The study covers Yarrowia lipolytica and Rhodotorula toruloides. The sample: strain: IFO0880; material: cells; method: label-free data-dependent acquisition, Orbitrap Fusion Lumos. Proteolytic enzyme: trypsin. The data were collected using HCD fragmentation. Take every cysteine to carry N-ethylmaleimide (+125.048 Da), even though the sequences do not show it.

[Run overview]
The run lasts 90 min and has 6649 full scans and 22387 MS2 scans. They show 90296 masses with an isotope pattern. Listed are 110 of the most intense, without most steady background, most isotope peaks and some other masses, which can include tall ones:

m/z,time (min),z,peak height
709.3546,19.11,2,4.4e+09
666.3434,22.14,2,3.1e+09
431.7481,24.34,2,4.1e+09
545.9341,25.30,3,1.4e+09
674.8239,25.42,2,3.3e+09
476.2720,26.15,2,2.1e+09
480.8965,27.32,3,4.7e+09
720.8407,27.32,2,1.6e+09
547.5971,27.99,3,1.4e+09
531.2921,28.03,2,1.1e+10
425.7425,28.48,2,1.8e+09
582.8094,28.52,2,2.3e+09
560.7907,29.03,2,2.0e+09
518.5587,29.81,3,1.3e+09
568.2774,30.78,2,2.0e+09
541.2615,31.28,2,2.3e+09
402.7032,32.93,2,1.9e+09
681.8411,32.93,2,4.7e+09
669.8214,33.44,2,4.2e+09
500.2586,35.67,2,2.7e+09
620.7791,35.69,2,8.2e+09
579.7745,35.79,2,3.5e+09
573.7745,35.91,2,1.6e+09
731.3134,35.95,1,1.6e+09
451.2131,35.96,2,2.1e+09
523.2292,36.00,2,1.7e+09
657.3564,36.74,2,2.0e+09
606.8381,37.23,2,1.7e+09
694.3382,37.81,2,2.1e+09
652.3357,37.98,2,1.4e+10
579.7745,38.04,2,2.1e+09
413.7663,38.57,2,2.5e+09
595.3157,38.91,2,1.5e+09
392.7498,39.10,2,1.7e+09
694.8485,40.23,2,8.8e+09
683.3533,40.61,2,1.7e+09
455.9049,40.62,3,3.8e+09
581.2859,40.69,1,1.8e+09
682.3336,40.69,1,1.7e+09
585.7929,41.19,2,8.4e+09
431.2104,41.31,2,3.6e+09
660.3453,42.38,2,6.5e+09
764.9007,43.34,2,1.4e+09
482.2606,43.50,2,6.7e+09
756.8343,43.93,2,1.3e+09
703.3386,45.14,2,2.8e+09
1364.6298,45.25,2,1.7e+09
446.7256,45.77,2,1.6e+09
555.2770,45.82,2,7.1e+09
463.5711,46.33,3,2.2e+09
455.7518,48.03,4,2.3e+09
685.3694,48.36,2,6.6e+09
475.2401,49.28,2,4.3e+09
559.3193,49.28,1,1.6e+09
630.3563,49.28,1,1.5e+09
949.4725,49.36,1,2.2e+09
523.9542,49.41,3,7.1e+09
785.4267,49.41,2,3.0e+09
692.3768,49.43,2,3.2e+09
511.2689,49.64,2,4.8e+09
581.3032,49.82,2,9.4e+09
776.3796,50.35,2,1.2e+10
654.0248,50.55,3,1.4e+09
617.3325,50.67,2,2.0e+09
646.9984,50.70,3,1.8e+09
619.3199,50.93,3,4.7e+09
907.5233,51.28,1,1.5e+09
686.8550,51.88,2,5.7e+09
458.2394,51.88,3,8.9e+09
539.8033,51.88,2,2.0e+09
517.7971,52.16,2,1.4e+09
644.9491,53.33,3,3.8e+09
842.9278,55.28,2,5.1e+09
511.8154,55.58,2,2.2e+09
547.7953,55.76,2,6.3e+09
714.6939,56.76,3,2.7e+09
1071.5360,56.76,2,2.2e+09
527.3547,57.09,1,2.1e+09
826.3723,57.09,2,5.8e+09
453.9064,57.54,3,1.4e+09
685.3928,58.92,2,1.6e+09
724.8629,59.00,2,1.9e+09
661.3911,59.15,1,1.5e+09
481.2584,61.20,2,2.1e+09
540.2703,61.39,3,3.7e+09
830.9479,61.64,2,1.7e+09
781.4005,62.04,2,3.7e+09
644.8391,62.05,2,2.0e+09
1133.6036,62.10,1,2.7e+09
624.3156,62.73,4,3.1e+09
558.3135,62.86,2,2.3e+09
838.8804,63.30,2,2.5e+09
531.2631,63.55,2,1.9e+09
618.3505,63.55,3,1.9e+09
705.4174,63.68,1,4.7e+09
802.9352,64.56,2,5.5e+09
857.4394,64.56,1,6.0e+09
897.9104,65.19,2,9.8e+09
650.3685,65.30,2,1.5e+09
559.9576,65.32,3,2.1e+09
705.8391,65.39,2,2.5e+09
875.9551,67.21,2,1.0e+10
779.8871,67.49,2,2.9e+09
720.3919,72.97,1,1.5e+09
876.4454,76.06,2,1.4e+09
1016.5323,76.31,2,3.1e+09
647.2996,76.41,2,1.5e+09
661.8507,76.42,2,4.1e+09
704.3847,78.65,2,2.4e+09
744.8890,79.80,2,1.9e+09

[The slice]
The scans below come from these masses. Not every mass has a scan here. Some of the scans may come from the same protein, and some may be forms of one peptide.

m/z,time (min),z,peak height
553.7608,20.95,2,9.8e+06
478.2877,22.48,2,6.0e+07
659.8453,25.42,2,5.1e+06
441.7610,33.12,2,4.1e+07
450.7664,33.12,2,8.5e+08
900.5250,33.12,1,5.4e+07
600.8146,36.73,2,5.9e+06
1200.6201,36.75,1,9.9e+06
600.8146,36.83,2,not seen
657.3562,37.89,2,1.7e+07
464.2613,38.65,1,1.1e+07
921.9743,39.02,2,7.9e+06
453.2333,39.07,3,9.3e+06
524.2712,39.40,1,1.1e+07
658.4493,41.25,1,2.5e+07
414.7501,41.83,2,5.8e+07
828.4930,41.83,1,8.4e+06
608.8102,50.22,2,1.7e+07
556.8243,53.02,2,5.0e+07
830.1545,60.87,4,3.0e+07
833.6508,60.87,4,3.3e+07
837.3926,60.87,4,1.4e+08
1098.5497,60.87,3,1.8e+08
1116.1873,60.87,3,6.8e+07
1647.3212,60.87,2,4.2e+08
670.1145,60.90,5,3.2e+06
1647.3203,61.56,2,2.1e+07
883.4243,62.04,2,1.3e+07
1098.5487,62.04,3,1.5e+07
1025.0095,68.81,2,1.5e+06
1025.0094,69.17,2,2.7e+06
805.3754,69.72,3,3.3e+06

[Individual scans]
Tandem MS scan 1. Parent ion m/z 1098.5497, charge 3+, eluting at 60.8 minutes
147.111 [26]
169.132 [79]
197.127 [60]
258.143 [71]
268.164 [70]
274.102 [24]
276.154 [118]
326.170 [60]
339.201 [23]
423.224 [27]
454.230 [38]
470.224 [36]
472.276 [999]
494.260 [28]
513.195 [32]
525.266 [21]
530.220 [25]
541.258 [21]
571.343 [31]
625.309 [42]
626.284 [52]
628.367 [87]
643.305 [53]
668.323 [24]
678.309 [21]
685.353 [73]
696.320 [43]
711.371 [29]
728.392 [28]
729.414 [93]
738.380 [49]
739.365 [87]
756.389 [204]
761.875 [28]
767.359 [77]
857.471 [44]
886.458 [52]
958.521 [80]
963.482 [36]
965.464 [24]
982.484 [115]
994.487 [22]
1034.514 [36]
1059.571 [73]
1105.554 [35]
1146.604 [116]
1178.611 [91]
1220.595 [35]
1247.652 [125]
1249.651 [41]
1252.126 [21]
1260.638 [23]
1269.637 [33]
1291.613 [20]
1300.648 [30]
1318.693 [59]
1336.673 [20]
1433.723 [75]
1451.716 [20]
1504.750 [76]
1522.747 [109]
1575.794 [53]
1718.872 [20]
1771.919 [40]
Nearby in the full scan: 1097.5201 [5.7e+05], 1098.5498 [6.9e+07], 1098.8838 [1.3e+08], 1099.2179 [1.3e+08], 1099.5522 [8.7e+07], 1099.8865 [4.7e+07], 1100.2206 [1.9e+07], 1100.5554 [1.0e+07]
Ion assignments:
147.111	y1 +K
276.154	y2 +E
472.276	y4 +PV
571.343	y5 +V
628.367	y6 +G
729.414	y7 +T
857.471	y8 +Q
958.521	y9 +T
1059.571	y10 +T
1146.604	y11 +S
1247.652	y12 +T
1318.693	y13 +A
1433.723	y14 +D
1504.750	y15 +A
1575.794	y16 +A
1771.919	y18 +PV
886.458	y18++
1269.637	y26++
685.353	b7
756.389	b8 +A
982.484	b10 +PE
1178.611	b12 +PV
1249.651	b13 +A
1336.673	b14 +S
1451.716	b15 +D
1522.747	b16 +A
1718.872	b18 +PV
258.143	y2-H2O
1260.638	y26-H2O++
668.323	b7-NH3
738.380	b8-H2O
739.365	b8-NH3
965.464	b10-NH3
728.392	a8
169.132	PV-CO internal
197.127	PV internal
268.164	PVA internal
274.102	SGE internal
326.170	EPV internal
339.201	APVA internal
423.224	PEPV internal
454.230	PVAAD internal
470.224	PVASD internal
494.260	PEPVA internal
525.266	PVAADA internal
Ranking: {"LLSGENAAPEPVASDAPVAADATSTTQTGVPVEK": "firm"}
From: BY PROTMAP: gi|472587195|gb|EMS24694.1| ran-specific GTPase-activating protein [Rhodosporidium toruloides NP11] gi|647394618|emb|CDR35850.1| RHTO0S01e08548g1_1 [Rhodosporidium toruloides] (FGENESH: predicted gene_2.494, A0A0K3C708)

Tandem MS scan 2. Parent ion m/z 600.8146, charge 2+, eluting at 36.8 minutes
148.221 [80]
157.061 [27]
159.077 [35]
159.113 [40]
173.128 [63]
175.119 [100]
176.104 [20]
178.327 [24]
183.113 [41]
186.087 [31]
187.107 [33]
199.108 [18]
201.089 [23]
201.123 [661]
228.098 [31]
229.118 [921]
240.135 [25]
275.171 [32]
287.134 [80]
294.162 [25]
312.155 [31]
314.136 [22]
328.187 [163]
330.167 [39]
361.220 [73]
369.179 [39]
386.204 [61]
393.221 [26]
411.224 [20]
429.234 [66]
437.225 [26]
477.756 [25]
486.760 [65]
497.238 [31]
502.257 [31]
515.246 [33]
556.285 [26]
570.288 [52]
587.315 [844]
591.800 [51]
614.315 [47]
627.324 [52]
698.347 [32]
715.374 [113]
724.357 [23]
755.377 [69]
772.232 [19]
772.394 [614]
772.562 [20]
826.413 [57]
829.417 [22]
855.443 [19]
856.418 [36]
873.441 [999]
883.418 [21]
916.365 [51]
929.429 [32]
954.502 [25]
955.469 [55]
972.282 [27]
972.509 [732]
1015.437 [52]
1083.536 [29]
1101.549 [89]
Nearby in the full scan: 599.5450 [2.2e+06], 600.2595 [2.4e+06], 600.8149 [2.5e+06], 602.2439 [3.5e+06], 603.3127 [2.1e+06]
Ion assignments:
175.119	y1 +R
361.220	y3 +SV
587.315	y5 +PE
294.162	y5++
715.374	y6 +Q
772.394	y7 +G
873.441	y8 +T
437.225	y8++
972.509	y9 +V
486.760	y9++
1101.549	y10 +E
229.118	b2 +VE
328.187	b3 +V
429.234	b4 +T
614.315	b6 +GQ
570.288	y5-NH3
698.347	y6-NH3
856.418	y8-NH3
954.502	y9-H2O
477.756	y9-H2O++
1083.536	y10-H2O
411.224	b4-H2O
201.123	a2
159.077	TG internal
159.113	SV-CO internal
186.087	GQ internal
187.107	SV internal
287.134	TGQ internal
312.155	EVT-H2O internal
314.136	PES internal
330.167	EVT internal
386.204	VTGQ internal
Ranking: {"VEVTGQPESVR": "firm"}
From: BY PROTMAP: gi|647401354|emb|CDR47528.1| RHTO0S14e04896g1_1 [Rhodosporidium toruloides] (FGENESH: predicted gene_2.699, A0A0K3C7H8)

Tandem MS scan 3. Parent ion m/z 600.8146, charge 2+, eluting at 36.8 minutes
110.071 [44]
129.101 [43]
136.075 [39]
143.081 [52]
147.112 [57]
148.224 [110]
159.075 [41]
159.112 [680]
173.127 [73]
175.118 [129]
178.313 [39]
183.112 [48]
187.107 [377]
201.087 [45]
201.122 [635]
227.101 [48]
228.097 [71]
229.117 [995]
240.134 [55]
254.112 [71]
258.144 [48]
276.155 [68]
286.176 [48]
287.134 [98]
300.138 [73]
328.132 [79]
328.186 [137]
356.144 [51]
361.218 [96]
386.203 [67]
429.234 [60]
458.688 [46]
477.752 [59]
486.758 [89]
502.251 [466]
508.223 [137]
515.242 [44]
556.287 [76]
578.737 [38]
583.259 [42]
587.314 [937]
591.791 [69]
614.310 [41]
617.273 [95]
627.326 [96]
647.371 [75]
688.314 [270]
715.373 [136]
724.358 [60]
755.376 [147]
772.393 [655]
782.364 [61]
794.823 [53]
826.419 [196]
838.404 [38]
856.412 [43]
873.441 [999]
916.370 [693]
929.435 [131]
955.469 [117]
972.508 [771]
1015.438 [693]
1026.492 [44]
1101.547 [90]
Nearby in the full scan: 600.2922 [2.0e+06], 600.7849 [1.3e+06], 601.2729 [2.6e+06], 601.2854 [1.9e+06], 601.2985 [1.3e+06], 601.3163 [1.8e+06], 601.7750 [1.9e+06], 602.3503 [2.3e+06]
Same precursor as scan 2 and at about the same time. Shared peaks include scan 2's y3, y5, y6, y7, y8, y9, y9++ and y10.
Ion assignments:
175.118	y1 +R
361.218	y3 +SV
587.314	y5 +PE
715.373	y6 +Q
772.393	y7 +G
873.441	y8 +T
972.508	y9 +V
486.758	y9++
1101.547	y10 +E
229.117	b2 +VE
328.186	b3 +V
429.234	b4 +T
614.310	b6 +GQ
856.412	y8-NH3
477.752	y9-H2O++
201.122	a2
159.075	TG internal
159.112	SV-CO internal
187.107	SV internal
227.101	PE internal
240.134	VTG-H2O internal
258.144	VTG internal
287.134	TGQ internal
386.203	VTGQ internal
Ranking: {"VEVTGQPESVR": "firm"}
From: BY PROTMAP: gi|647401354|emb|CDR47528.1| RHTO0S14e04896g1_1 [Rhodosporidium toruloides] (FGENESH: predicted gene_2.699, A0A0K3C7H8)

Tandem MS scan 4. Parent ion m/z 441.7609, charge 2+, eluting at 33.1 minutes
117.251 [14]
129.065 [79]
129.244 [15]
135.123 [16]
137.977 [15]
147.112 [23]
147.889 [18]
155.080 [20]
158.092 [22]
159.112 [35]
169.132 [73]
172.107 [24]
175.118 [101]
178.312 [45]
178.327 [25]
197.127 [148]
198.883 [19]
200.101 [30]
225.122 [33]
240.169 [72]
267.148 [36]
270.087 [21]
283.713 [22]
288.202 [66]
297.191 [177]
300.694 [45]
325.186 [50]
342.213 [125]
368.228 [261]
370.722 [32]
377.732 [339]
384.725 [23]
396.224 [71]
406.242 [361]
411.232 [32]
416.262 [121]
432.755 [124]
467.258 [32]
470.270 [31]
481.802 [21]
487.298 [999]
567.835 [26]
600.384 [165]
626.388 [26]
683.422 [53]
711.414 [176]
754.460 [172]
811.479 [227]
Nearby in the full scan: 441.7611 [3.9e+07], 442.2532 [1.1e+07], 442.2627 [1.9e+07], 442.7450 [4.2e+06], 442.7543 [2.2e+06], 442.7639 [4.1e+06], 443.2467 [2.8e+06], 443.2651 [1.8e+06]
Ion assignments:
175.118	y1 +R
288.202	y2 +I
416.262	y3 +Q
487.298	y4 +A
600.384	y5 +I
300.694	y5++
683.422	y6 +T(-18.01)
342.213	y6++
754.460	y7 +A
377.732	y7++
811.479	y8 +G
406.242	y8++
129.065	b2 +AG
200.101	b3 +A
396.224	b5 +T(-18.01)I
467.258	b6 +A
158.092	y1-NH3
470.270	y4-NH3
172.107	a3
368.228	a5
432.755	p-H2O++
155.080	AT(-18.01) internal
169.132	T(-18.01)I-CO internal
197.127	T(-18.01)I internal
325.186	GAT(-18.01)I internal
Ranking: {"AGAT(-18.01)IAQIR": "good"}
From: BY PROTMAP: gi|647401354|emb|CDR47528.1| RHTO0S14e04896g1_1 [Rhodosporidium toruloides] (FGENESH: predicted gene_2.699, A0A0K3C7H8)

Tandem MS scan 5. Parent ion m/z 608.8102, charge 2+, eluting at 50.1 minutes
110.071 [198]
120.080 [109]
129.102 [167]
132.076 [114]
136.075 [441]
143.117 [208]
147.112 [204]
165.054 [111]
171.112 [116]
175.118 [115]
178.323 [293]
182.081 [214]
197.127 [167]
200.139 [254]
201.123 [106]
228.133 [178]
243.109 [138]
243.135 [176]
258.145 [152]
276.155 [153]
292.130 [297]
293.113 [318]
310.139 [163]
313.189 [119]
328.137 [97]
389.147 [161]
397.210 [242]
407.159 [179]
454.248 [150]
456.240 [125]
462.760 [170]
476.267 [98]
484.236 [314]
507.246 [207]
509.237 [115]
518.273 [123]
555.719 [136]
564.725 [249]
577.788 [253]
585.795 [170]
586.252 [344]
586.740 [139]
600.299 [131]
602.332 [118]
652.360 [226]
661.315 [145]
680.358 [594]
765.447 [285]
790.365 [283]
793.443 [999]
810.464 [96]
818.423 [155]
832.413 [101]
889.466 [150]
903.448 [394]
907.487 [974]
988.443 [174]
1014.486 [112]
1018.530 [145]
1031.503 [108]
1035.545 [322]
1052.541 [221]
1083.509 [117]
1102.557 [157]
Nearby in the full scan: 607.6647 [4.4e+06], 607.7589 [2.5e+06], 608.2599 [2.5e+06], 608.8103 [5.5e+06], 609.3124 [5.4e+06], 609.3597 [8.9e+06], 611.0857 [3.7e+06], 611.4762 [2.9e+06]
Ion assignments:
182.081	y1 +Y
310.139	y2 +Q
328.137	b2 +VC
484.236	b3 +R
680.358	b5 +PV
793.443	b6 +L
907.487	b7 +N
454.248	b7++
1035.545	b8 +Q
518.273	b8++
292.130	y2-H2O
293.113	y2-NH3
407.159	y3-NH3
889.466	b7-H2O
1018.530	b8-NH3
456.240	a3
652.360	a5
765.447	a6
600.299	p-NH3++
136.075	immonium Y
Ranking: {"VCRPVLNQY": "firm"}
From: Probable quinone oxidoreductase (FGENESH: predicted gene_4.134, A0A0K3CD40)

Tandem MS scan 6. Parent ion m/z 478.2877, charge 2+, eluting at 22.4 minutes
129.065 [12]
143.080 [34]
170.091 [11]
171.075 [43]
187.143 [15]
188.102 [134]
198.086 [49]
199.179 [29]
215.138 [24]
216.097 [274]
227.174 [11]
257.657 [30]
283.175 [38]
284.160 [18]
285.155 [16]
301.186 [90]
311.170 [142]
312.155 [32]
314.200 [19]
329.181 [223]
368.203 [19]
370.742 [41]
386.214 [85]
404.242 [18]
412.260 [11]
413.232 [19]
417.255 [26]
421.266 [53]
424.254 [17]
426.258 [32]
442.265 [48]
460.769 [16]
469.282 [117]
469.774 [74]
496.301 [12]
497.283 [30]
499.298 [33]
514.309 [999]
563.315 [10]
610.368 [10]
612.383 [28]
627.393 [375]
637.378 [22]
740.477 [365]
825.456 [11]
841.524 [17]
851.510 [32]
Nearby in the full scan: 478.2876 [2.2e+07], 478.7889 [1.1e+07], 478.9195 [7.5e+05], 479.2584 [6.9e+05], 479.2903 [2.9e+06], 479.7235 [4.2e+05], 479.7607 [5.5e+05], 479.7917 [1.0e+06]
Ion assignments:
417.255	y3 +NRK
514.309	y4 +P
257.657	y4++
627.393	y5 +I
314.200	y5++
740.477	y6 +L
370.742	y6++
841.524	y7 +T
421.266	y7++
216.097	b2 +NT
329.181	b3 +L
442.265	b4 +I
496.301	y4-H2O
497.283	y4-NH3
610.368	y5-NH3
412.260	y7-H2O++
198.086	b2-H2O
311.170	b3-H2O
312.155	b3-NH3
424.254	b4-H2O
188.102	a2
301.186	a3
469.282	p-H2O++
469.774	p-NH3++
187.143	TL-CO internal
199.179	LI-CO internal
215.138	TL internal
227.174	LI internal
368.203	PNR internal
Ranking: {"NTLIPNRK": "firm"}
From: Sperm nuclear basic protein PL-I isoform PLIb (FGENESH: predicted gene_1.677, A0A0K3CCE6)

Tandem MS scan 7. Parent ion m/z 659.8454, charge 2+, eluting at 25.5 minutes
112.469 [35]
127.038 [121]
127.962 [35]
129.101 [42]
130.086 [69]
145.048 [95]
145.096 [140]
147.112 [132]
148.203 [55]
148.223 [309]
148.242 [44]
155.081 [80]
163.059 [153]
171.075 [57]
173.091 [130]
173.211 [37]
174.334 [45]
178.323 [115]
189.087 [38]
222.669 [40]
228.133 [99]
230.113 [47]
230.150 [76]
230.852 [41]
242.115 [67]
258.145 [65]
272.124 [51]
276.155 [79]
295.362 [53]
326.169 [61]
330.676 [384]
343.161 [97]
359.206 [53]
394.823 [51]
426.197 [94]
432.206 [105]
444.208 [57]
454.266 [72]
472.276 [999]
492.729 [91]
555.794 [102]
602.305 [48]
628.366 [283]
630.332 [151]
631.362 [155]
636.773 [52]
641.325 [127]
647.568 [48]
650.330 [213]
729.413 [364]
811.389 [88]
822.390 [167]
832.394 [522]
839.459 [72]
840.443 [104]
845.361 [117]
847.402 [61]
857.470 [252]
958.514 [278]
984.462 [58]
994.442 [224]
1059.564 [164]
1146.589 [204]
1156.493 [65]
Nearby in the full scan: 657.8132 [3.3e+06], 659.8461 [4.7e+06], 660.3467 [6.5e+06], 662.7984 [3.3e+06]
Against scan 1, this peptide measures about 1974.95 Da lighter. Recurring here: scan 1's y2, y4, y6, y7, y8, y9, y10 and y11.
Ion assignments:
147.112	y1 +K
276.155	y2 +E
472.276	y4 +PV
628.366	y6 +GV
729.413	y7 +T
857.470	y8 +Q
958.514	y9 +T
1059.564	y10 +T
1146.589	y11 +S
173.091	b2 +AT
847.402	b9
129.101	y1-H2O
130.086	y1-NH3
258.145	y2-H2O
454.266	y4-H2O
839.459	y8-H2O
840.443	y8-NH3
155.081	b2-H2O
242.115	b3-H2O
343.161	b4-H2O
444.208	b5-H2O
145.096	a2
171.075	TS-H2O internal
189.087	TS internal
230.113	TQ internal
326.169	PVE internal
432.206	TTQT internal
Ranking: {"ATSTTQTGVPVEK": "firm"}
From: BY PROTMAP: gi|472587195|gb|EMS24694.1| ran-specific GTPase-activating protein [Rhodosporidium toruloides NP11] gi|647394618|emb|CDR35850.1| RHTO0S01e08548g1_1 [Rhodosporidium toruloides] (FGENESH: predicted gene_2.494, A0A0K3C708)

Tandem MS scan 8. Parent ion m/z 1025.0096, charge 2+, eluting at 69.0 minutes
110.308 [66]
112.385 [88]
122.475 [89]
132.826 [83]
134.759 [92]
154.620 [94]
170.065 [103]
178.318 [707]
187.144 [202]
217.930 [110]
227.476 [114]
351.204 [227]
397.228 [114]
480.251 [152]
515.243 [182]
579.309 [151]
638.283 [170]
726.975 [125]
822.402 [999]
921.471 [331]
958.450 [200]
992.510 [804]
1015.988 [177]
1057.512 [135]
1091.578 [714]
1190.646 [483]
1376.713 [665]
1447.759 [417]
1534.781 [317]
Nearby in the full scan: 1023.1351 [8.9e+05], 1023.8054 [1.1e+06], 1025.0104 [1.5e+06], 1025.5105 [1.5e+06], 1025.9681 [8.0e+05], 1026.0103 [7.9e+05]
Ion assignments:
351.204	y3 +GFK
480.251	y4 +E
822.402	y8
921.471	y9 +V
992.510	y10 +A
1091.578	y11 +V
1190.646	y12 +V
1376.713	y14 +GE
1447.759	y15 +A
1534.781	y16 +S
515.243	b5
958.450	b10
1057.512	b11 +V
187.144	a2
Ranking: {"TLGNESAGEVVAVGEGVEGFK": "firm"}
From: Probable quinone oxidoreductase (FGENESH: predicted gene_4.134, A0A0K3CD40)

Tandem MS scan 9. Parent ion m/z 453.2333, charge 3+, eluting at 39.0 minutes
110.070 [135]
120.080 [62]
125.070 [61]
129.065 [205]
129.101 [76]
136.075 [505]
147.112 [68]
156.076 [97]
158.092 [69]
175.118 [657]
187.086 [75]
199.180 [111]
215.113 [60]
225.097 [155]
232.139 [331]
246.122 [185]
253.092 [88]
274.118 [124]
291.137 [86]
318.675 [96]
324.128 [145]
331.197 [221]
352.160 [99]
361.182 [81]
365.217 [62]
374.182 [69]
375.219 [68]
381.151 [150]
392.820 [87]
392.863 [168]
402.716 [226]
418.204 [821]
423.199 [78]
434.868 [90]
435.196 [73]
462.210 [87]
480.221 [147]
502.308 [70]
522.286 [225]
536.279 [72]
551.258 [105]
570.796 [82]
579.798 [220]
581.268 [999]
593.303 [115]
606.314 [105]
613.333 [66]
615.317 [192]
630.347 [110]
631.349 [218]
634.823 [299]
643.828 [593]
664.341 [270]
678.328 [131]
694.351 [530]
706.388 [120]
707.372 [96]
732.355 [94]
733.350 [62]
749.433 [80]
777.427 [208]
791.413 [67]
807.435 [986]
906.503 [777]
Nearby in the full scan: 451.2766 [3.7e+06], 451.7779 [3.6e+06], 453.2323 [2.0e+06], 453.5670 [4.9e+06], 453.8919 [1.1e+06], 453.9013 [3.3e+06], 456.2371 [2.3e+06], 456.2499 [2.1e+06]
Ion assignments:
175.118	y1 +R
232.139	y2 +G
361.182	y3 +E
418.204	y4 +G
581.268	y5 +Y
291.137	y5++
694.351	y6 +L
807.435	y7 +L
906.503	y8 +V
522.286	y9++ +H
579.798	y10++ +D
615.317	y11++ +A
643.828	y12++ +G
129.065	b2 +AG
551.258	b6
664.341	b7 +L
777.427	b8 +L
158.092	y1-NH3
215.113	y2-NH3
570.796	y10-H2O++
606.314	y11-H2O++
634.823	y12-H2O++
749.433	a8
225.097	DH-CO internal
253.092	DH internal
324.128	ADH internal
352.160	DHV internal
381.151	GADH internal
423.199	ADHV internal
110.070	immonium H
136.075	immonium Y
Ranking: {"AGADHVLLYGEGR": "firm"}
From: Probable quinone oxidoreductase (FGENESH: predicted gene_4.134, A0A0K3CD40)

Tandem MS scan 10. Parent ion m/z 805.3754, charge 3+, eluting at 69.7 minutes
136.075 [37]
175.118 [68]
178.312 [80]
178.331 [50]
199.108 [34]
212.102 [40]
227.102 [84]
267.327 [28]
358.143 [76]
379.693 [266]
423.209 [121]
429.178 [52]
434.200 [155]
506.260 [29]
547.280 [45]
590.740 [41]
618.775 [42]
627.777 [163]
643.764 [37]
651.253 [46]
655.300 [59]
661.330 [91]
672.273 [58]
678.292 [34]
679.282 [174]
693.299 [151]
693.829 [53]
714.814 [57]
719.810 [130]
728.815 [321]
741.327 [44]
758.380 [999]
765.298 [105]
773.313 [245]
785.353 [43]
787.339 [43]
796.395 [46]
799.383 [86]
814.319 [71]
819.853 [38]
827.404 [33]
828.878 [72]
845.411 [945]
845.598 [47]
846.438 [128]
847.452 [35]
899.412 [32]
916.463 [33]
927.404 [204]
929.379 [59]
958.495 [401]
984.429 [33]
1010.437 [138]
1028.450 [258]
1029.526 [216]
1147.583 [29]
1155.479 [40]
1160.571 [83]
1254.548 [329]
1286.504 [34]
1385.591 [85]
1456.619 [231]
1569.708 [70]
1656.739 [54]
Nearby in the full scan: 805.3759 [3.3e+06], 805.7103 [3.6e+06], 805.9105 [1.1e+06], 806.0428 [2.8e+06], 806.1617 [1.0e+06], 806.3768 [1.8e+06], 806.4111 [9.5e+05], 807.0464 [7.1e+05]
Ion assignments:
175.118	y1 +R
434.200	y4 +GSD
547.280	y5 +I
661.330	y6 +N
758.380	y7 +P
379.693	y7++
845.411	y8 +S
423.209	y8++
958.495	y9 +L
1029.526	y10 +A
1160.571	y11 +M
651.253	b5
814.319	b6 +Y
927.404	b7 +I
1028.450	b8 +T
1254.548	b10 +PE
627.777	b10++
1385.591	b11 +M
693.299	b11++
1456.619	b12 +A
728.815	b12++
1569.708	b13 +L
785.353	b13++
1656.739	b14 +S
828.878	b14++
827.404	y8-H2O
506.260	y10-H2O++
1010.437	b8-H2O
618.775	b10-H2O++
719.810	b12-H2O++
899.412	a7
199.108	TP internal
212.102	PN internal
227.102	PE internal
358.143	PEM internal
429.178	PEMA internal
136.075	immonium Y
Ranking: {"VCAN(+0.98)HYITPEMALSPNIGSDR": "good"}
From: BY PROTMAP: gi|472587195|gb|EMS24694.1| ran-specific GTPase-activating protein [Rhodosporidium toruloides NP11] gi|647394618|emb|CDR35850.1| RHTO0S01e08548g1_1 [Rhodosporidium toruloides] (FGENESH: predicted gene_2.494, A0A0K3C708)

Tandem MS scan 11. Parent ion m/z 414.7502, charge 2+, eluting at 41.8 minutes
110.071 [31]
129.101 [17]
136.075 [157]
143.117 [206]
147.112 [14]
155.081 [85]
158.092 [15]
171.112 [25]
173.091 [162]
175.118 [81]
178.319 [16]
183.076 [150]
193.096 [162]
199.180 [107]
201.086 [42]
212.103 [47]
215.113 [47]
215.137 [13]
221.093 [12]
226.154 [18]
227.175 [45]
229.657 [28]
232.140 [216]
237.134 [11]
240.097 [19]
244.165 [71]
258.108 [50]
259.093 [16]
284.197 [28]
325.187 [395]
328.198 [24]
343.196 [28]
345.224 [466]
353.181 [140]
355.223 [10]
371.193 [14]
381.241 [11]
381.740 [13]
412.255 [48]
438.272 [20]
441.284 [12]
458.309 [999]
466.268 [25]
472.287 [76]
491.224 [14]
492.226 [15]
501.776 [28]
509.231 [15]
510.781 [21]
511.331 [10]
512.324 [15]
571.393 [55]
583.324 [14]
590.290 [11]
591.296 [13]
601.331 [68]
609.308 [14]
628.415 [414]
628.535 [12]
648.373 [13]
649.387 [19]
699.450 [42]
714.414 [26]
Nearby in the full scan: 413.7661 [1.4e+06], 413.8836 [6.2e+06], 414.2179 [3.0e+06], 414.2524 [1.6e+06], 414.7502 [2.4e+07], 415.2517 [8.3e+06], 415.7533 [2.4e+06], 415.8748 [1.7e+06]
Ion assignments:
175.118	y1 +R
232.140	y2 +G
345.224	y3 +I
458.309	y4 +I
229.657	y4++
571.393	y5 +I
628.415	y6 +G
699.450	y7 +A
201.086	b2 +EA
258.108	b3 +G
371.193	b4 +I
158.092	y1-NH3
215.113	y2-NH3
328.198	y3-NH3
441.284	y4-NH3
183.076	b2-H2O
240.097	b3-H2O
353.181	b4-H2O
466.268	b5-H2O
173.091	a2
343.196	a4
143.117	GI-CO internal
171.112	GI internal
199.180	II-CO internal
227.175	II internal
284.197	GII internal
Ranking: {"EAGIIIGR": "firm"}
From: BY PROTMAP: gi|647401354|emb|CDR47528.1| RHTO0S14e04896g1_1 [Rhodosporidium toruloides] (FGENESH: predicted gene_2.699, A0A0K3C7H8)

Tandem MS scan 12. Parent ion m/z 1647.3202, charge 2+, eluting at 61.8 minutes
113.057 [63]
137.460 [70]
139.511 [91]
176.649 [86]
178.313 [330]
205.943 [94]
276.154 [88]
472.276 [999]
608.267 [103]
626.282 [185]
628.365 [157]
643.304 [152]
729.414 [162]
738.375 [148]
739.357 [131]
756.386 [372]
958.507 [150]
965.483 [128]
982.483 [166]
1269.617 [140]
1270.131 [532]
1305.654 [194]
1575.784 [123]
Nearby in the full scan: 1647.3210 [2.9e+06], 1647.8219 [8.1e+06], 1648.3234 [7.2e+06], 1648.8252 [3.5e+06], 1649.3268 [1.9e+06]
Same neutral mass as scan 1, in a different charge state. Recurring here: scan 1's b8, b10, y2, y4, y6, y7 and y16.
Ion assignments:
276.154	y2 +EK
472.276	y4 +PV
628.365	y6 +GV
729.414	y7 +T
1575.784	y16
756.386	b8
982.483	b10 +PE
738.375	b8-H2O
739.357	b8-NH3
Ranking: {"LLSGENAAPEPVASDAPVAADATSTTQTGVPVEK": "tentative"}
From: BY PROTMAP: gi|472587195|gb|EMS24694.1| ran-specific GTPase-activating protein [Rhodosporidium toruloides NP11] gi|647394618|emb|CDR35850.1| RHTO0S01e08548g1_1 [Rhodosporidium toruloides] (FGENESH: predicted gene_2.494, A0A0K3C708), if the peptide is right

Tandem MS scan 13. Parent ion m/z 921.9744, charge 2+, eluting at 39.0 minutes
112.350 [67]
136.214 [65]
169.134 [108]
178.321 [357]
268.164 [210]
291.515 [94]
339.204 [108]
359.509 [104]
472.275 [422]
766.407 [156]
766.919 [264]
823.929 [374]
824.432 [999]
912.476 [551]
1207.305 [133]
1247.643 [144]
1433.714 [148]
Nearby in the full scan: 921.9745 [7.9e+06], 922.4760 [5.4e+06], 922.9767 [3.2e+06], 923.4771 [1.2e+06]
Against scan 1, this peptide measures about 1450.69 Da lighter. The peaks in common include that scan's y4, y12 and y14.
Ion assignments:
472.275	y4
1247.643	y12
1433.714	y14 +DA
268.164	b3 +APV
339.204	b4 +A
Ranking: {"APVAADATSTTQTGVPVEK": "good"}
From: BY PROTMAP: gi|472587195|gb|EMS24694.1| ran-specific GTPase-activating protein [Rhodosporidium toruloides NP11] gi|647394618|emb|CDR35850.1| RHTO0S01e08548g1_1 [Rhodosporidium toruloides] (FGENESH: predicted gene_2.494, A0A0K3C708)

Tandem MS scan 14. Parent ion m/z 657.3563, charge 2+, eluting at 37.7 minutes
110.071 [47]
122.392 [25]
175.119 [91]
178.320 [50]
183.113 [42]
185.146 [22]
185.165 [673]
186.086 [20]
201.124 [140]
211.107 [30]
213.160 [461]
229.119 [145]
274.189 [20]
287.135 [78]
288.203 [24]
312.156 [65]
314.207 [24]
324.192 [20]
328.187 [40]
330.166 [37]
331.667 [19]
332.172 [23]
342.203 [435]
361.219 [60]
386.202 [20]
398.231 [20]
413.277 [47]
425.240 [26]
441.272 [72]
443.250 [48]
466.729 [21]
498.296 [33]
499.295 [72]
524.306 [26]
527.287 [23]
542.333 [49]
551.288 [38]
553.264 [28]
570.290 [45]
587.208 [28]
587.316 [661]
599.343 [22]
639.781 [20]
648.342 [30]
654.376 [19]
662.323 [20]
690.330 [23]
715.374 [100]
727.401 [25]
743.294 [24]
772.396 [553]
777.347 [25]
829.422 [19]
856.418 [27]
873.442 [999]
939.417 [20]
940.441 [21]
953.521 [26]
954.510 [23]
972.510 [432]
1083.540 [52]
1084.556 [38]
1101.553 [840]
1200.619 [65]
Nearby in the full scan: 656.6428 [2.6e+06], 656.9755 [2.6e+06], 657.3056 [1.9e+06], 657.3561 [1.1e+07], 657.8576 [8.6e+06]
Relative to scan 2, the neutral mass is about 113.08 Da heavier. Recurring here: that scan's y1, y3, y5, y6, y7, y8, y9 and y10. Moved by the same mass: that scan's b2 to 342.203 (b3 here), b3 to 441.272 (b4 here), b6 to 727.401 (b7 here).
Ion assignments:
175.119	y1 +R
274.189	y2 +V
361.219	y3 +S
587.316	y5 +PE
715.374	y6 +Q
772.396	y7 +G
873.442	y8 +T
972.510	y9 +V
1101.553	y10 +E
1200.619	y11 +V
213.160	b2 +IV
342.203	b3 +E
441.272	b4 +V
599.343	b6 +TG
727.401	b7 +Q
570.290	y5-NH3
856.418	y8-NH3
954.510	y9-H2O
1083.540	y10-H2O
324.192	b3-H2O
524.306	b5-H2O
185.165	a2
314.207	a3
413.277	a4
183.113	VT-H2O internal
186.086	GQ internal
201.124	VT internal
211.107	VE-H2O internal
229.119	VE internal
287.135	TGQ internal
312.156	EVT-H2O internal
328.187	VEV internal
330.166	EVT internal
386.202	VTGQ internal
Ranking: {"IVEVTGQPESVR": "firm"}
From: BY PROTMAP: gi|647401354|emb|CDR47528.1| RHTO0S14e04896g1_1 [Rhodosporidium toruloides] (FGENESH: predicted gene_2.699, A0A0K3C7H8)

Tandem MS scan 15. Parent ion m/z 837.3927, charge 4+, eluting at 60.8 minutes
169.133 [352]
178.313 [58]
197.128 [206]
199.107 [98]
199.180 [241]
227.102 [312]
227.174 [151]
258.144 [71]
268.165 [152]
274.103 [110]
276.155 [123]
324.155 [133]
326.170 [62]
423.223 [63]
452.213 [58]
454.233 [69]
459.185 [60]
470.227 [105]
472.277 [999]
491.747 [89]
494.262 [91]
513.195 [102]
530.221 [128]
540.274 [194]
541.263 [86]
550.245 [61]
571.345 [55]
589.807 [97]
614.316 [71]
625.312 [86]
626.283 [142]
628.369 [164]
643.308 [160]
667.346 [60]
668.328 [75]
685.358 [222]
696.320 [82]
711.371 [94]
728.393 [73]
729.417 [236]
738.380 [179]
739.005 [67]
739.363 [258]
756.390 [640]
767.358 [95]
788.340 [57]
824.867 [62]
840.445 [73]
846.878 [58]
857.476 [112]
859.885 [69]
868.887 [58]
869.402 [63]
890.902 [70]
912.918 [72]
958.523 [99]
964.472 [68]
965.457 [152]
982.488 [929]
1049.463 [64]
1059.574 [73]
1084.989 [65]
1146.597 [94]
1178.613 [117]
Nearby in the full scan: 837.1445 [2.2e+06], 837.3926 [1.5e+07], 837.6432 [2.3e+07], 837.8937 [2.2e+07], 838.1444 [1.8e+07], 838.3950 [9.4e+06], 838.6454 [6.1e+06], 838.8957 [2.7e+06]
Relative to scan 1, this peptide measures about 52.91 Da heavier. Shared peaks include scan 1's y4, y5, y6, y7, y8, y9, y10 and y11. Shifted by that mass, divided by the ion's charge: scan 1's y18++ to 912.918.
Ion assignments:
276.155	y2 +EK
472.277	y4 +PV
571.345	y5 +V
628.369	y6 +G
729.417	y7 +T
857.476	y8 +Q
958.523	y9 +T
1059.574	y10 +T
1146.597	y11 +S
912.918	y18++
1049.463	y21++ +SDA
1084.989	y22++ +A
227.174	b2 +LL
614.316	b6
685.358	b7 +A
756.390	b8 +A
982.488	b10 +PE
1178.613	b12 +PV
258.144	y2-H2O
840.445	y8-NH3
667.346	b7-H2O
668.328	b7-NH3
738.380	b8-H2O
739.363	b8-NH3
964.472	b10-H2O
965.457	b10-NH3
199.180	a2
728.393	a8
169.133	PV-CO internal
197.128	PV internal
199.107	PE-CO internal
227.102	PE internal
268.165	PVA internal
274.103	SGE internal
324.155	PEP internal
326.170	EPV internal
423.223	PEPV internal
470.227	PVASD internal
494.262	PEPVA internal
541.263	PVASDA internal
Ranking: {"LLSGENAAPEPVASDAPVAADATSTTQTGVPVEK, carrying an iron(III) ion in place of three protons (+52.911 Da) at an undetermined site": "good"}
From: BY PROTMAP: gi|472587195|gb|EMS24694.1| ran-specific GTPase-activating protein [Rhodosporidium toruloides NP11] gi|647394618|emb|CDR35850.1| RHTO0S01e08548g1_1 [Rhodosporidium toruloides] (FGENESH: predicted gene_2.494, A0A0K3C708)

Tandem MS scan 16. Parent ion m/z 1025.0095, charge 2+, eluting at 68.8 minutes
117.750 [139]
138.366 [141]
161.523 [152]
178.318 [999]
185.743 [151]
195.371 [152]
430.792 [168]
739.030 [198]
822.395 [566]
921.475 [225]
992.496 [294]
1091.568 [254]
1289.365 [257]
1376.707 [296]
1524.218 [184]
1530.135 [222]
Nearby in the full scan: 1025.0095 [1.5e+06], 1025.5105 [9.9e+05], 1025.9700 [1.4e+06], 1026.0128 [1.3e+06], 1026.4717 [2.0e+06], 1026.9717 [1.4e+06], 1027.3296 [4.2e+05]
The same precursor as scan 8 and at about the same time. Shared peaks include scan 8's y8, y9, y10, y11 and y14.
Ion assignments:
822.395	y8
921.475	y9 +V
992.496	y10 +A
1091.568	y11 +V
1376.707	y14 +GEV
Ranking: {"TLGNESAGEVVAVGEGVEGFK": "good"}
From: Probable quinone oxidoreductase (FGENESH: predicted gene_4.134, A0A0K3CD40)

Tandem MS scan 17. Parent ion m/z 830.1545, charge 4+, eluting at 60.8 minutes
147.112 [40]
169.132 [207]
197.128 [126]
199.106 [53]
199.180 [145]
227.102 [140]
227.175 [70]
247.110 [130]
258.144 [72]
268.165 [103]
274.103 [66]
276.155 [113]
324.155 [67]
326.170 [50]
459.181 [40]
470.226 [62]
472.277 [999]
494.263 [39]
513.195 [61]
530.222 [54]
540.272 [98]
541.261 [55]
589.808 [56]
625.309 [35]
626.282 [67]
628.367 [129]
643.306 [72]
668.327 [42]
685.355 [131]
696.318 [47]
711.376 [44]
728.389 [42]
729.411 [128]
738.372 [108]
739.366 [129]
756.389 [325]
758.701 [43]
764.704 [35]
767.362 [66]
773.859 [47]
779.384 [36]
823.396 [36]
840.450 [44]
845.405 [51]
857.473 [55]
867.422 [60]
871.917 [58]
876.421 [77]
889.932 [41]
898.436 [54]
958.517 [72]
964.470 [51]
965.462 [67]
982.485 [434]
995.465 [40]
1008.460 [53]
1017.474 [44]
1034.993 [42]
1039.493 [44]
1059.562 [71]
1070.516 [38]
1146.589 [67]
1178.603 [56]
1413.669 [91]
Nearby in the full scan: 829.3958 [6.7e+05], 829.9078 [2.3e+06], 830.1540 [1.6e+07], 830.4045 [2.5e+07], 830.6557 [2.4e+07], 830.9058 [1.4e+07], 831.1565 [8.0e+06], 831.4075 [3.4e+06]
Ion assignments:
147.112	y1 +K
276.155	y2 +E
472.277	y4 +PV
628.367	y6 +GV
729.411	y7 +T
857.473	y8 +Q
958.517	y9 +T
1059.562	y10 +T
1146.589	y11 +S
898.436	y18++
1034.993	y21++ +SDA
1070.516	y22++ +A
227.175	b2 +LL
685.355	b7
756.389	b8 +A
982.485	b10 +PE
1178.603	b12 +PV
258.144	y2-H2O
840.450	y8-NH3
889.932	y18-NH3++
668.327	b7-NH3
738.372	b8-H2O
739.366	b8-NH3
964.470	b10-H2O
965.462	b10-NH3
199.180	a2
728.389	a8
169.132	PV-CO internal
197.128	PV internal
199.106	PE-CO internal
227.102	PE internal
268.165	PVA internal
274.103	SGE internal
324.155	PEP internal
326.170	EPV internal
470.226	PVASD internal
494.263	PEPVA internal
541.261	PVASDA internal
Ranking: {"LLSGENAAPEPVASDAPVAADATSTTQTGVPVEK + an aluminium ion in place of three protons (+23.958 Da) (site open)": "tentative"}
From: BY PROTMAP: gi|472587195|gb|EMS24694.1| ran-specific GTPase-activating protein [Rhodosporidium toruloides NP11] gi|647394618|emb|CDR35850.1| RHTO0S01e08548g1_1 [Rhodosporidium toruloides] (FGENESH: predicted gene_2.494, A0A0K3C708), if the peptide is right

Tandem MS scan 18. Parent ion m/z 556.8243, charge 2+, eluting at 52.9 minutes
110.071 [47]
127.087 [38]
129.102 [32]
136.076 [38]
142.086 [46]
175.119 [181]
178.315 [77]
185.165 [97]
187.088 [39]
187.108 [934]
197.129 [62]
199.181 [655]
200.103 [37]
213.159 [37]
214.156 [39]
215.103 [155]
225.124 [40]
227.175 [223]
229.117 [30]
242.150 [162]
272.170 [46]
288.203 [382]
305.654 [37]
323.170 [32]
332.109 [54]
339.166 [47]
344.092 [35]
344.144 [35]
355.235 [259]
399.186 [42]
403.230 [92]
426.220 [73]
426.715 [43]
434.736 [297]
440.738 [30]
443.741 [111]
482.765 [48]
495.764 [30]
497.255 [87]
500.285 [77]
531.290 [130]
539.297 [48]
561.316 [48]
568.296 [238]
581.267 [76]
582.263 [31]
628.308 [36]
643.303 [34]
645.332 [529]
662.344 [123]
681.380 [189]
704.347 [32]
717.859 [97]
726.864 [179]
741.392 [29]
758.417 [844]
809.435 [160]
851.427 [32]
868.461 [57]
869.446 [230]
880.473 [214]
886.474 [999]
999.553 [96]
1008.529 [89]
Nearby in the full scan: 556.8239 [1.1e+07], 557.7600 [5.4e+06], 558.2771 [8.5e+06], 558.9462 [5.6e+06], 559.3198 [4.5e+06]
Ion assignments:
175.119	y1 +R
288.203	y2 +L
403.230	y3 +D
531.290	y4 +Q
645.332	y5 +N
323.170	y5++
758.417	y6 +L
886.474	y7 +Q
443.741	y7++
999.553	y8 +L
500.285	y8++
227.175	b2 +LL
355.235	b3 +Q
628.308	y5-NH3
741.392	y6-NH3
868.461	y7-H2O
869.446	y7-NH3
434.736	y7-H2O++
199.181	a2
214.156	LQ-CO internal
229.117	DL internal
242.150	LQ internal
Ranking: {"LLQLNQDLR": "firm"}
From: Sperm nuclear basic protein PL-I isoform PLIb (FGENESH: predicted gene_1.677, A0A0K3CCE6)
Further peaks fit a co-eluting peptide: DVESDLQAQIAANHR/3 at m/z 556.28, with b2 215.103, b3 344.144, y3 426.220, y4 497.255, y5 568.296, y6 681.380, y7 809.435, y8 880.473, y9 1008.529

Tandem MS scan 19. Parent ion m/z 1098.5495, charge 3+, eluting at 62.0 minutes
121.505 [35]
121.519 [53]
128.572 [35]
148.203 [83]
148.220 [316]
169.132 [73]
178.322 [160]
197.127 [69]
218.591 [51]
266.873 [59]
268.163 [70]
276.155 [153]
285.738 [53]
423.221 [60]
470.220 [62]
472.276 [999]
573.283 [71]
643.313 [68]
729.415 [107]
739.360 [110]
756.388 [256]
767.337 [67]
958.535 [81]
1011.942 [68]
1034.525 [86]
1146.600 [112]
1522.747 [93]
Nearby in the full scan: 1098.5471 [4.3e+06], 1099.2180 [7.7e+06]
Same precursor as scan 1. The peaks in common include that scan's b8, b16, y2, y4, y7 and y11.
Ion assignments:
276.155	y2 +EK
472.276	y4 +PV
729.415	y7 +TGV
1146.600	y11
756.388	b8
1522.747	b16
739.360	b8-NH3
169.132	PV-CO internal
197.127	PV internal
268.163	PVA internal
423.221	PEPV internal
Ranking: {"LLSGENAAPEPVASDAPVAADATSTTQTGVPVEK": "tentative"}
From: BY PROTMAP: gi|472587195|gb|EMS24694.1| ran-specific GTPase-activating protein [Rhodosporidium toruloides NP11] gi|647394618|emb|CDR35850.1| RHTO0S01e08548g1_1 [Rhodosporidium toruloides] (FGENESH: predicted gene_2.494, A0A0K3C708), if the peptide is right

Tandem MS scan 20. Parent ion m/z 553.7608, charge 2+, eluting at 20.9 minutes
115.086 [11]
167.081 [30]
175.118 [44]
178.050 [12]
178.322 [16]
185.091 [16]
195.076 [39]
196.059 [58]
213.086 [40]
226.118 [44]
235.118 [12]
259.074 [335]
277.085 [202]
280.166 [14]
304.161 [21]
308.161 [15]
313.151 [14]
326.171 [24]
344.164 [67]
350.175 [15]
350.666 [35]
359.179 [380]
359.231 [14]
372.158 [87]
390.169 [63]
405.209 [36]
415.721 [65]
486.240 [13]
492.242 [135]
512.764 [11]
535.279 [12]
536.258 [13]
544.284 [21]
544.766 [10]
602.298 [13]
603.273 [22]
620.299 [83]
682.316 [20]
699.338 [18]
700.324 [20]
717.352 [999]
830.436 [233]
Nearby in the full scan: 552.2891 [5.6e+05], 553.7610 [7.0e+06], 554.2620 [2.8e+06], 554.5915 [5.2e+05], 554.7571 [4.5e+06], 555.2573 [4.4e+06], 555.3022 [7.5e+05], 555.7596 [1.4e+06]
Ion assignments:
175.118	y1 +R
304.161	y2 +E
405.209	y3 +T
492.242	y4 +S
620.299	y5 +Q
717.352	y6 +P
359.179	y6++
830.436	y7 +L
415.721	y7++
277.085	b2 +EM(+15.99)
390.169	b3 +L
603.273	y5-NH3
699.338	y6-H2O
700.324	y6-NH3
350.175	y6-H2O++
350.666	y6-NH3++
213.086	b2-CH4SO
259.074	b2-H2O
326.171	b3-CH4SO
372.158	b3-H2O
226.118	PQ internal
313.151	PQS internal
486.240	M(+15.99)LPQ internal
Ranking: {"EM(+15.99)LPQSTER": "firm"}
From: BY PROTMAP: gi|647401354|emb|CDR47528.1| RHTO0S14e04896g1_1 [Rhodosporidium toruloides] (FGENESH: predicted gene_2.699, A0A0K3C7H8)

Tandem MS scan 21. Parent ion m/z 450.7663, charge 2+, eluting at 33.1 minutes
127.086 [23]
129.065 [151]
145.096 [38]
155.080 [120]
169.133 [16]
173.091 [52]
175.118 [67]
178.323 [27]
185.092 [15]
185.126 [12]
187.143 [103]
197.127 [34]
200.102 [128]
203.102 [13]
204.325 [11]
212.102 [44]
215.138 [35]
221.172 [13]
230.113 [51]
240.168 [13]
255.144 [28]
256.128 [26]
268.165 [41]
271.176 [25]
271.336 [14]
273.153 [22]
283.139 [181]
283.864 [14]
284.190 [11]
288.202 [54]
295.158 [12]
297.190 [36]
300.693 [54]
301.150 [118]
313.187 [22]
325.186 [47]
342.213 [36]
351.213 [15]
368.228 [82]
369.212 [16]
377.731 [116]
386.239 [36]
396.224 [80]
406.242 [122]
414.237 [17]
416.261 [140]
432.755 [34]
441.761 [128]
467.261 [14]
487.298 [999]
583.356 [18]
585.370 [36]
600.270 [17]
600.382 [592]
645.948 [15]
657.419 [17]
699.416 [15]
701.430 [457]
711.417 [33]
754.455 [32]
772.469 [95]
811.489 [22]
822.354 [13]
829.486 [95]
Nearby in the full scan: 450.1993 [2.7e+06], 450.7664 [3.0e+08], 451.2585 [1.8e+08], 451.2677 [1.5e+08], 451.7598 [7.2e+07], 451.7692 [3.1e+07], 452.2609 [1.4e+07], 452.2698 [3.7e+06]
Against scan 4, this peptide measures about 18.01 Da heavier. The peaks in common include scan 4's b2, b3, y1, y2, y3, y4, y5 and y5++. Shifted by that mass, divided by the ion's charge: that scan's b5 to 414.237, y6 to 701.430, y6++ to 351.213, y7 to 772.469, y8 to 829.486.
Ion assignments:
175.118	y1 +R
288.202	y2 +I
416.261	y3 +Q
487.298	y4 +A
600.382	y5 +I
300.693	y5++
701.430	y6 +T
351.213	y6++
772.469	y7 +A
829.486	y8 +G
129.065	b2 +AG
200.102	b3 +A
301.150	b4 +T
414.237	b5 +I
271.176	y2-NH3
583.356	y5-NH3
342.213	y6-H2O++
754.455	y7-H2O
377.731	y7-H2O++
811.489	y8-H2O
406.242	y8-H2O++
283.139	b4-H2O
396.224	b5-H2O
467.261	b6-H2O
273.153	a4
386.239	a5
441.761	p-H2O++
145.096	AT-CO internal
155.080	AT-H2O internal
173.091	AT internal
185.126	IA internal
187.143	TI-CO internal
197.127	TI-H2O internal
212.102	GAT-H2O internal
215.138	TI internal
230.113	GAT internal
313.187	IAQ internal
Ranking: {"AGATIAQIR": "firm"}
From: BY PROTMAP: gi|647401354|emb|CDR47528.1| RHTO0S14e04896g1_1 [Rhodosporidium toruloides] (FGENESH: predicted gene_2.699, A0A0K3C7H8)

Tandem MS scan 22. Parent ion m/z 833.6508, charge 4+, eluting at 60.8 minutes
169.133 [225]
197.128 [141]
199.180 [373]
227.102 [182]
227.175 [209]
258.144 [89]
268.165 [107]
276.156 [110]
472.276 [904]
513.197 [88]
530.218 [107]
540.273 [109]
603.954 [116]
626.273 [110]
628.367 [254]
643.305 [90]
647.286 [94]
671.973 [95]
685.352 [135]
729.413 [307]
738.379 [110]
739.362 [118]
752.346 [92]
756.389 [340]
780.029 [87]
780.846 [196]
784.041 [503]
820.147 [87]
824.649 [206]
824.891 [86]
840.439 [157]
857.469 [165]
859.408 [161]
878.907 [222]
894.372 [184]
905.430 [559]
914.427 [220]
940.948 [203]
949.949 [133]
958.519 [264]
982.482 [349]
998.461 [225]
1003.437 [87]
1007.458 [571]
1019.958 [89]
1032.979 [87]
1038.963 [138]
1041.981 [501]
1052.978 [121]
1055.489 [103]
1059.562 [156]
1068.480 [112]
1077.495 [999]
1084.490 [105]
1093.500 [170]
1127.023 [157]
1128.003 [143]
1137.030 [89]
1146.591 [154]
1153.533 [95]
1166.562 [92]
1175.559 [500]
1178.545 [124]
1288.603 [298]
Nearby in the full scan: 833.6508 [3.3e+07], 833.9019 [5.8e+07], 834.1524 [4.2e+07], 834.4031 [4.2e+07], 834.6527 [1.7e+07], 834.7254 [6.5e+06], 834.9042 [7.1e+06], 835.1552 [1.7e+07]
Ion assignments: none made
Ranking: unidentified

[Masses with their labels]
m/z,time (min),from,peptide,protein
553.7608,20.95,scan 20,EM(+15.99)LPQSTER,BY PROTMAP: gi|647401354|emb|CDR47528.1| RHTO0S14e04896g1_1 [Rhodosporidium toruloides] (A0A0K3C7H8)
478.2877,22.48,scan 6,NTLIPNRK,Sperm nuclear basic protein PL-I isoform PLIb (A0A0K3CCE6)
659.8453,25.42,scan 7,ATSTTQTGVPVEK,BY PROTMAP: gi|472587195|gb|EMS24694.1| ran-specific GTPase-activating protein [Rhodosporidium toruloides NP11] gi|647394618|emb|CDR35850.1| RHTO0S01e08548g1_1 [Rhodosporidium toruloides] (A0A0K3C708)
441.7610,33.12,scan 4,AGAT(-18.01)IAQIR,BY PROTMAP: gi|647401354|emb|CDR47528.1| RHTO0S14e04896g1_1 [Rhodosporidium toruloides] (A0A0K3C7H8)
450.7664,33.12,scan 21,AGATIAQIR,BY PROTMAP: gi|647401354|emb|CDR47528.1| RHTO0S14e04896g1_1 [Rhodosporidium toruloides] (A0A0K3C7H8)
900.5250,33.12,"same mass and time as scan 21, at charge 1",AGATIAQIR,BY PROTMAP: gi|647401354|emb|CDR47528.1| RHTO0S14e04896g1_1 [Rhodosporidium toruloides] (A0A0K3C7H8)
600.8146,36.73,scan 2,VEVTGQPESVR,BY PROTMAP: gi|647401354|emb|CDR47528.1| RHTO0S14e04896g1_1 [Rhodosporidium toruloides] (A0A0K3C7H8)
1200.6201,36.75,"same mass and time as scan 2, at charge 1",VEVTGQPESVR,BY PROTMAP: gi|647401354|emb|CDR47528.1| RHTO0S14e04896g1_1 [Rhodosporidium toruloides] (A0A0K3C7H8)
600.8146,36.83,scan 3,VEVTGQPESVR,BY PROTMAP: gi|647401354|emb|CDR47528.1| RHTO0S14e04896g1_1 [Rhodosporidium toruloides] (A0A0K3C7H8)
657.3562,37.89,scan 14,IVEVTGQPESVR,BY PROTMAP: gi|647401354|emb|CDR47528.1| RHTO0S14e04896g1_1 [Rhodosporidium toruloides] (A0A0K3C7H8)
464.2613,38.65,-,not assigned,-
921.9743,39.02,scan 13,APVAADATSTTQTGVPVEK,BY PROTMAP: gi|472587195|gb|EMS24694.1| ran-specific GTPase-activating protein [Rhodosporidium toruloides NP11] gi|647394618|emb|CDR35850.1| RHTO0S01e08548g1_1 [Rhodosporidium toruloides] (A0A0K3C708)
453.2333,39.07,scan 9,AGADHVLLYGEGR,Probable quinone oxidoreductase (A0A0K3CD40)
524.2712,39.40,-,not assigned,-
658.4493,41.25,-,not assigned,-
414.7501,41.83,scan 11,EAGIIIGR,BY PROTMAP: gi|647401354|emb|CDR47528.1| RHTO0S14e04896g1_1 [Rhodosporidium toruloides] (A0A0K3C7H8)
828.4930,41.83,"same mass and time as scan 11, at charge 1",EAGIIIGR,BY PROTMAP: gi|647401354|emb|CDR47528.1| RHTO0S14e04896g1_1 [Rhodosporidium toruloides] (A0A0K3C7H8)
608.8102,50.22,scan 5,VCRPVLNQY,Probable quinone oxidoreductase (A0A0K3CD40)
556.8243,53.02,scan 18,LLQLNQDLR,Sperm nuclear basic protein PL-I isoform PLIb (A0A0K3CCE6)
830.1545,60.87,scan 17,LLSGENAAPEPVASDAPVAADATSTTQTGVPVEK with an aluminium ion in place of three protons (+23.958 Da) (unlocalised) (only a guess),"BY PROTMAP: gi|472587195|gb|EMS24694.1| ran-specific GTPase-activating protein [Rhodosporidium toruloides NP11] gi|647394618|emb|CDR35850.1| RHTO0S01e08548g1_1 [Rhodosporidium toruloides] (A0A0K3C708), if the peptide is right"
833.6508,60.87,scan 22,not assigned,-
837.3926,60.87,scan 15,LLSGENAAPEPVASDAPVAADATSTTQTGVPVEK with an iron(III) ion in place of three protons (+52.911 Da); the site is not settled,BY PROTMAP: gi|472587195|gb|EMS24694.1| ran-specific GTPase-activating protein [Rhodosporidium toruloides NP11] gi|647394618|emb|CDR35850.1| RHTO0S01e08548g1_1 [Rhodosporidium toruloides] (A0A0K3C708)
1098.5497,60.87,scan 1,LLSGENAAPEPVASDAPVAADATSTTQTGVPVEK,BY PROTMAP: gi|472587195|gb|EMS24694.1| ran-specific GTPase-activating protein [Rhodosporidium toruloides NP11] gi|647394618|emb|CDR35850.1| RHTO0S01e08548g1_1 [Rhodosporidium toruloides] (A0A0K3C708)
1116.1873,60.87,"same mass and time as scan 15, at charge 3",LLSGENAAPEPVASDAPVAADATSTTQTGVPVEK with an iron(III) ion in place of three protons (+52.911 Da) (unlocalised),BY PROTMAP: gi|472587195|gb|EMS24694.1| ran-specific GTPase-activating protein [Rhodosporidium toruloides NP11] gi|647394618|emb|CDR35850.1| RHTO0S01e08548g1_1 [Rhodosporidium toruloides] (A0A0K3C708)
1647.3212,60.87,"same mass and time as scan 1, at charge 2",LLSGENAAPEPVASDAPVAADATSTTQTGVPVEK,BY PROTMAP: gi|472587195|gb|EMS24694.1| ran-specific GTPase-activating protein [Rhodosporidium toruloides NP11] gi|647394618|emb|CDR35850.1| RHTO0S01e08548g1_1 [Rhodosporidium toruloides] (A0A0K3C708)
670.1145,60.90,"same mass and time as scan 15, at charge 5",LLSGENAAPEPVASDAPVAADATSTTQTGVPVEK + an iron(III) ion in place of three protons (+52.911 Da) (site open),BY PROTMAP: gi|472587195|gb|EMS24694.1| ran-specific GTPase-activating protein [Rhodosporidium toruloides NP11] gi|647394618|emb|CDR35850.1| RHTO0S01e08548g1_1 [Rhodosporidium toruloides] (A0A0K3C708)
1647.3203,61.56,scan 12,LLSGENAAPEPVASDAPVAADATSTTQTGVPVEK (uncertain),"BY PROTMAP: gi|472587195|gb|EMS24694.1| ran-specific GTPase-activating protein [Rhodosporidium toruloides NP11] gi|647394618|emb|CDR35850.1| RHTO0S01e08548g1_1 [Rhodosporidium toruloides] (A0A0K3C708), if the peptide is right"
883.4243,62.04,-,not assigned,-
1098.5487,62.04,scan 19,LLSGENAAPEPVASDAPVAADATSTTQTGVPVEK (uncertain),"BY PROTMAP: gi|472587195|gb|EMS24694.1| ran-specific GTPase-activating protein [Rhodosporidium toruloides NP11] gi|647394618|emb|CDR35850.1| RHTO0S01e08548g1_1 [Rhodosporidium toruloides] (A0A0K3C708), if the peptide is right"
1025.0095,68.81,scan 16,TLGNESAGEVVAVGEGVEGFK,Probable quinone oxidoreductase (A0A0K3CD40)
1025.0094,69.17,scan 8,TLGNESAGEVVAVGEGVEGFK,Probable quinone oxidoreductase (A0A0K3CD40)
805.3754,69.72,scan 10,VCAN(+0.98)HYITPEMALSPNIGSDR,BY PROTMAP: gi|472587195|gb|EMS24694.1| ran-specific GTPase-activating protein [Rhodosporidium toruloides NP11] gi|647394618|emb|CDR35850.1| RHTO0S01e08548g1_1 [Rhodosporidium toruloides] (A0A0K3C708)

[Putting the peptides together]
- Scans 1, 7, 10, 13 and 15: 4 peptides of BY PROTMAP: gi|472587195|gb|EMS24694.1| ran-specific GTPase-activating protein [Rhodosporidium toruloides NP11] gi|647394618|emb|CDR35850.1| RHTO0S01e08548g1_1 [Rhodosporidium toruloides] (FGENESH: predicted gene_2.494, A0A0K3C708). These scans cover residues 89-109 and 156-189 of its 257 residues. Scans 12, 17 and 19 may belong here too.
- Scans 2, 3, 4, 11, 14, 20 and 21: 5 peptides of BY PROTMAP: gi|647401354|emb|CDR47528.1| RHTO0S14e04896g1_1 [Rhodosporidium toruloides] (FGENESH: predicted gene_2.699, A0A0K3C7H8). These scans cover residues 73-89 and 193-213 of its 435 residues.
- Scans 5, 8, 9 and 16: 3 peptides of Probable quinone oxidoreductase (FGENESH: predicted gene_4.134, A0A0K3CD40). These scans cover residues 102-122, 225-237 and 306-314 of its 373 residues.
- Scans 6 and 18: 2 peptides of Sperm nuclear basic protein PL-I isoform PLIb (FGENESH: predicted gene_1.677, A0A0K3CCE6). These scans cover residues 38-45 and 70-78 of its 239 residues.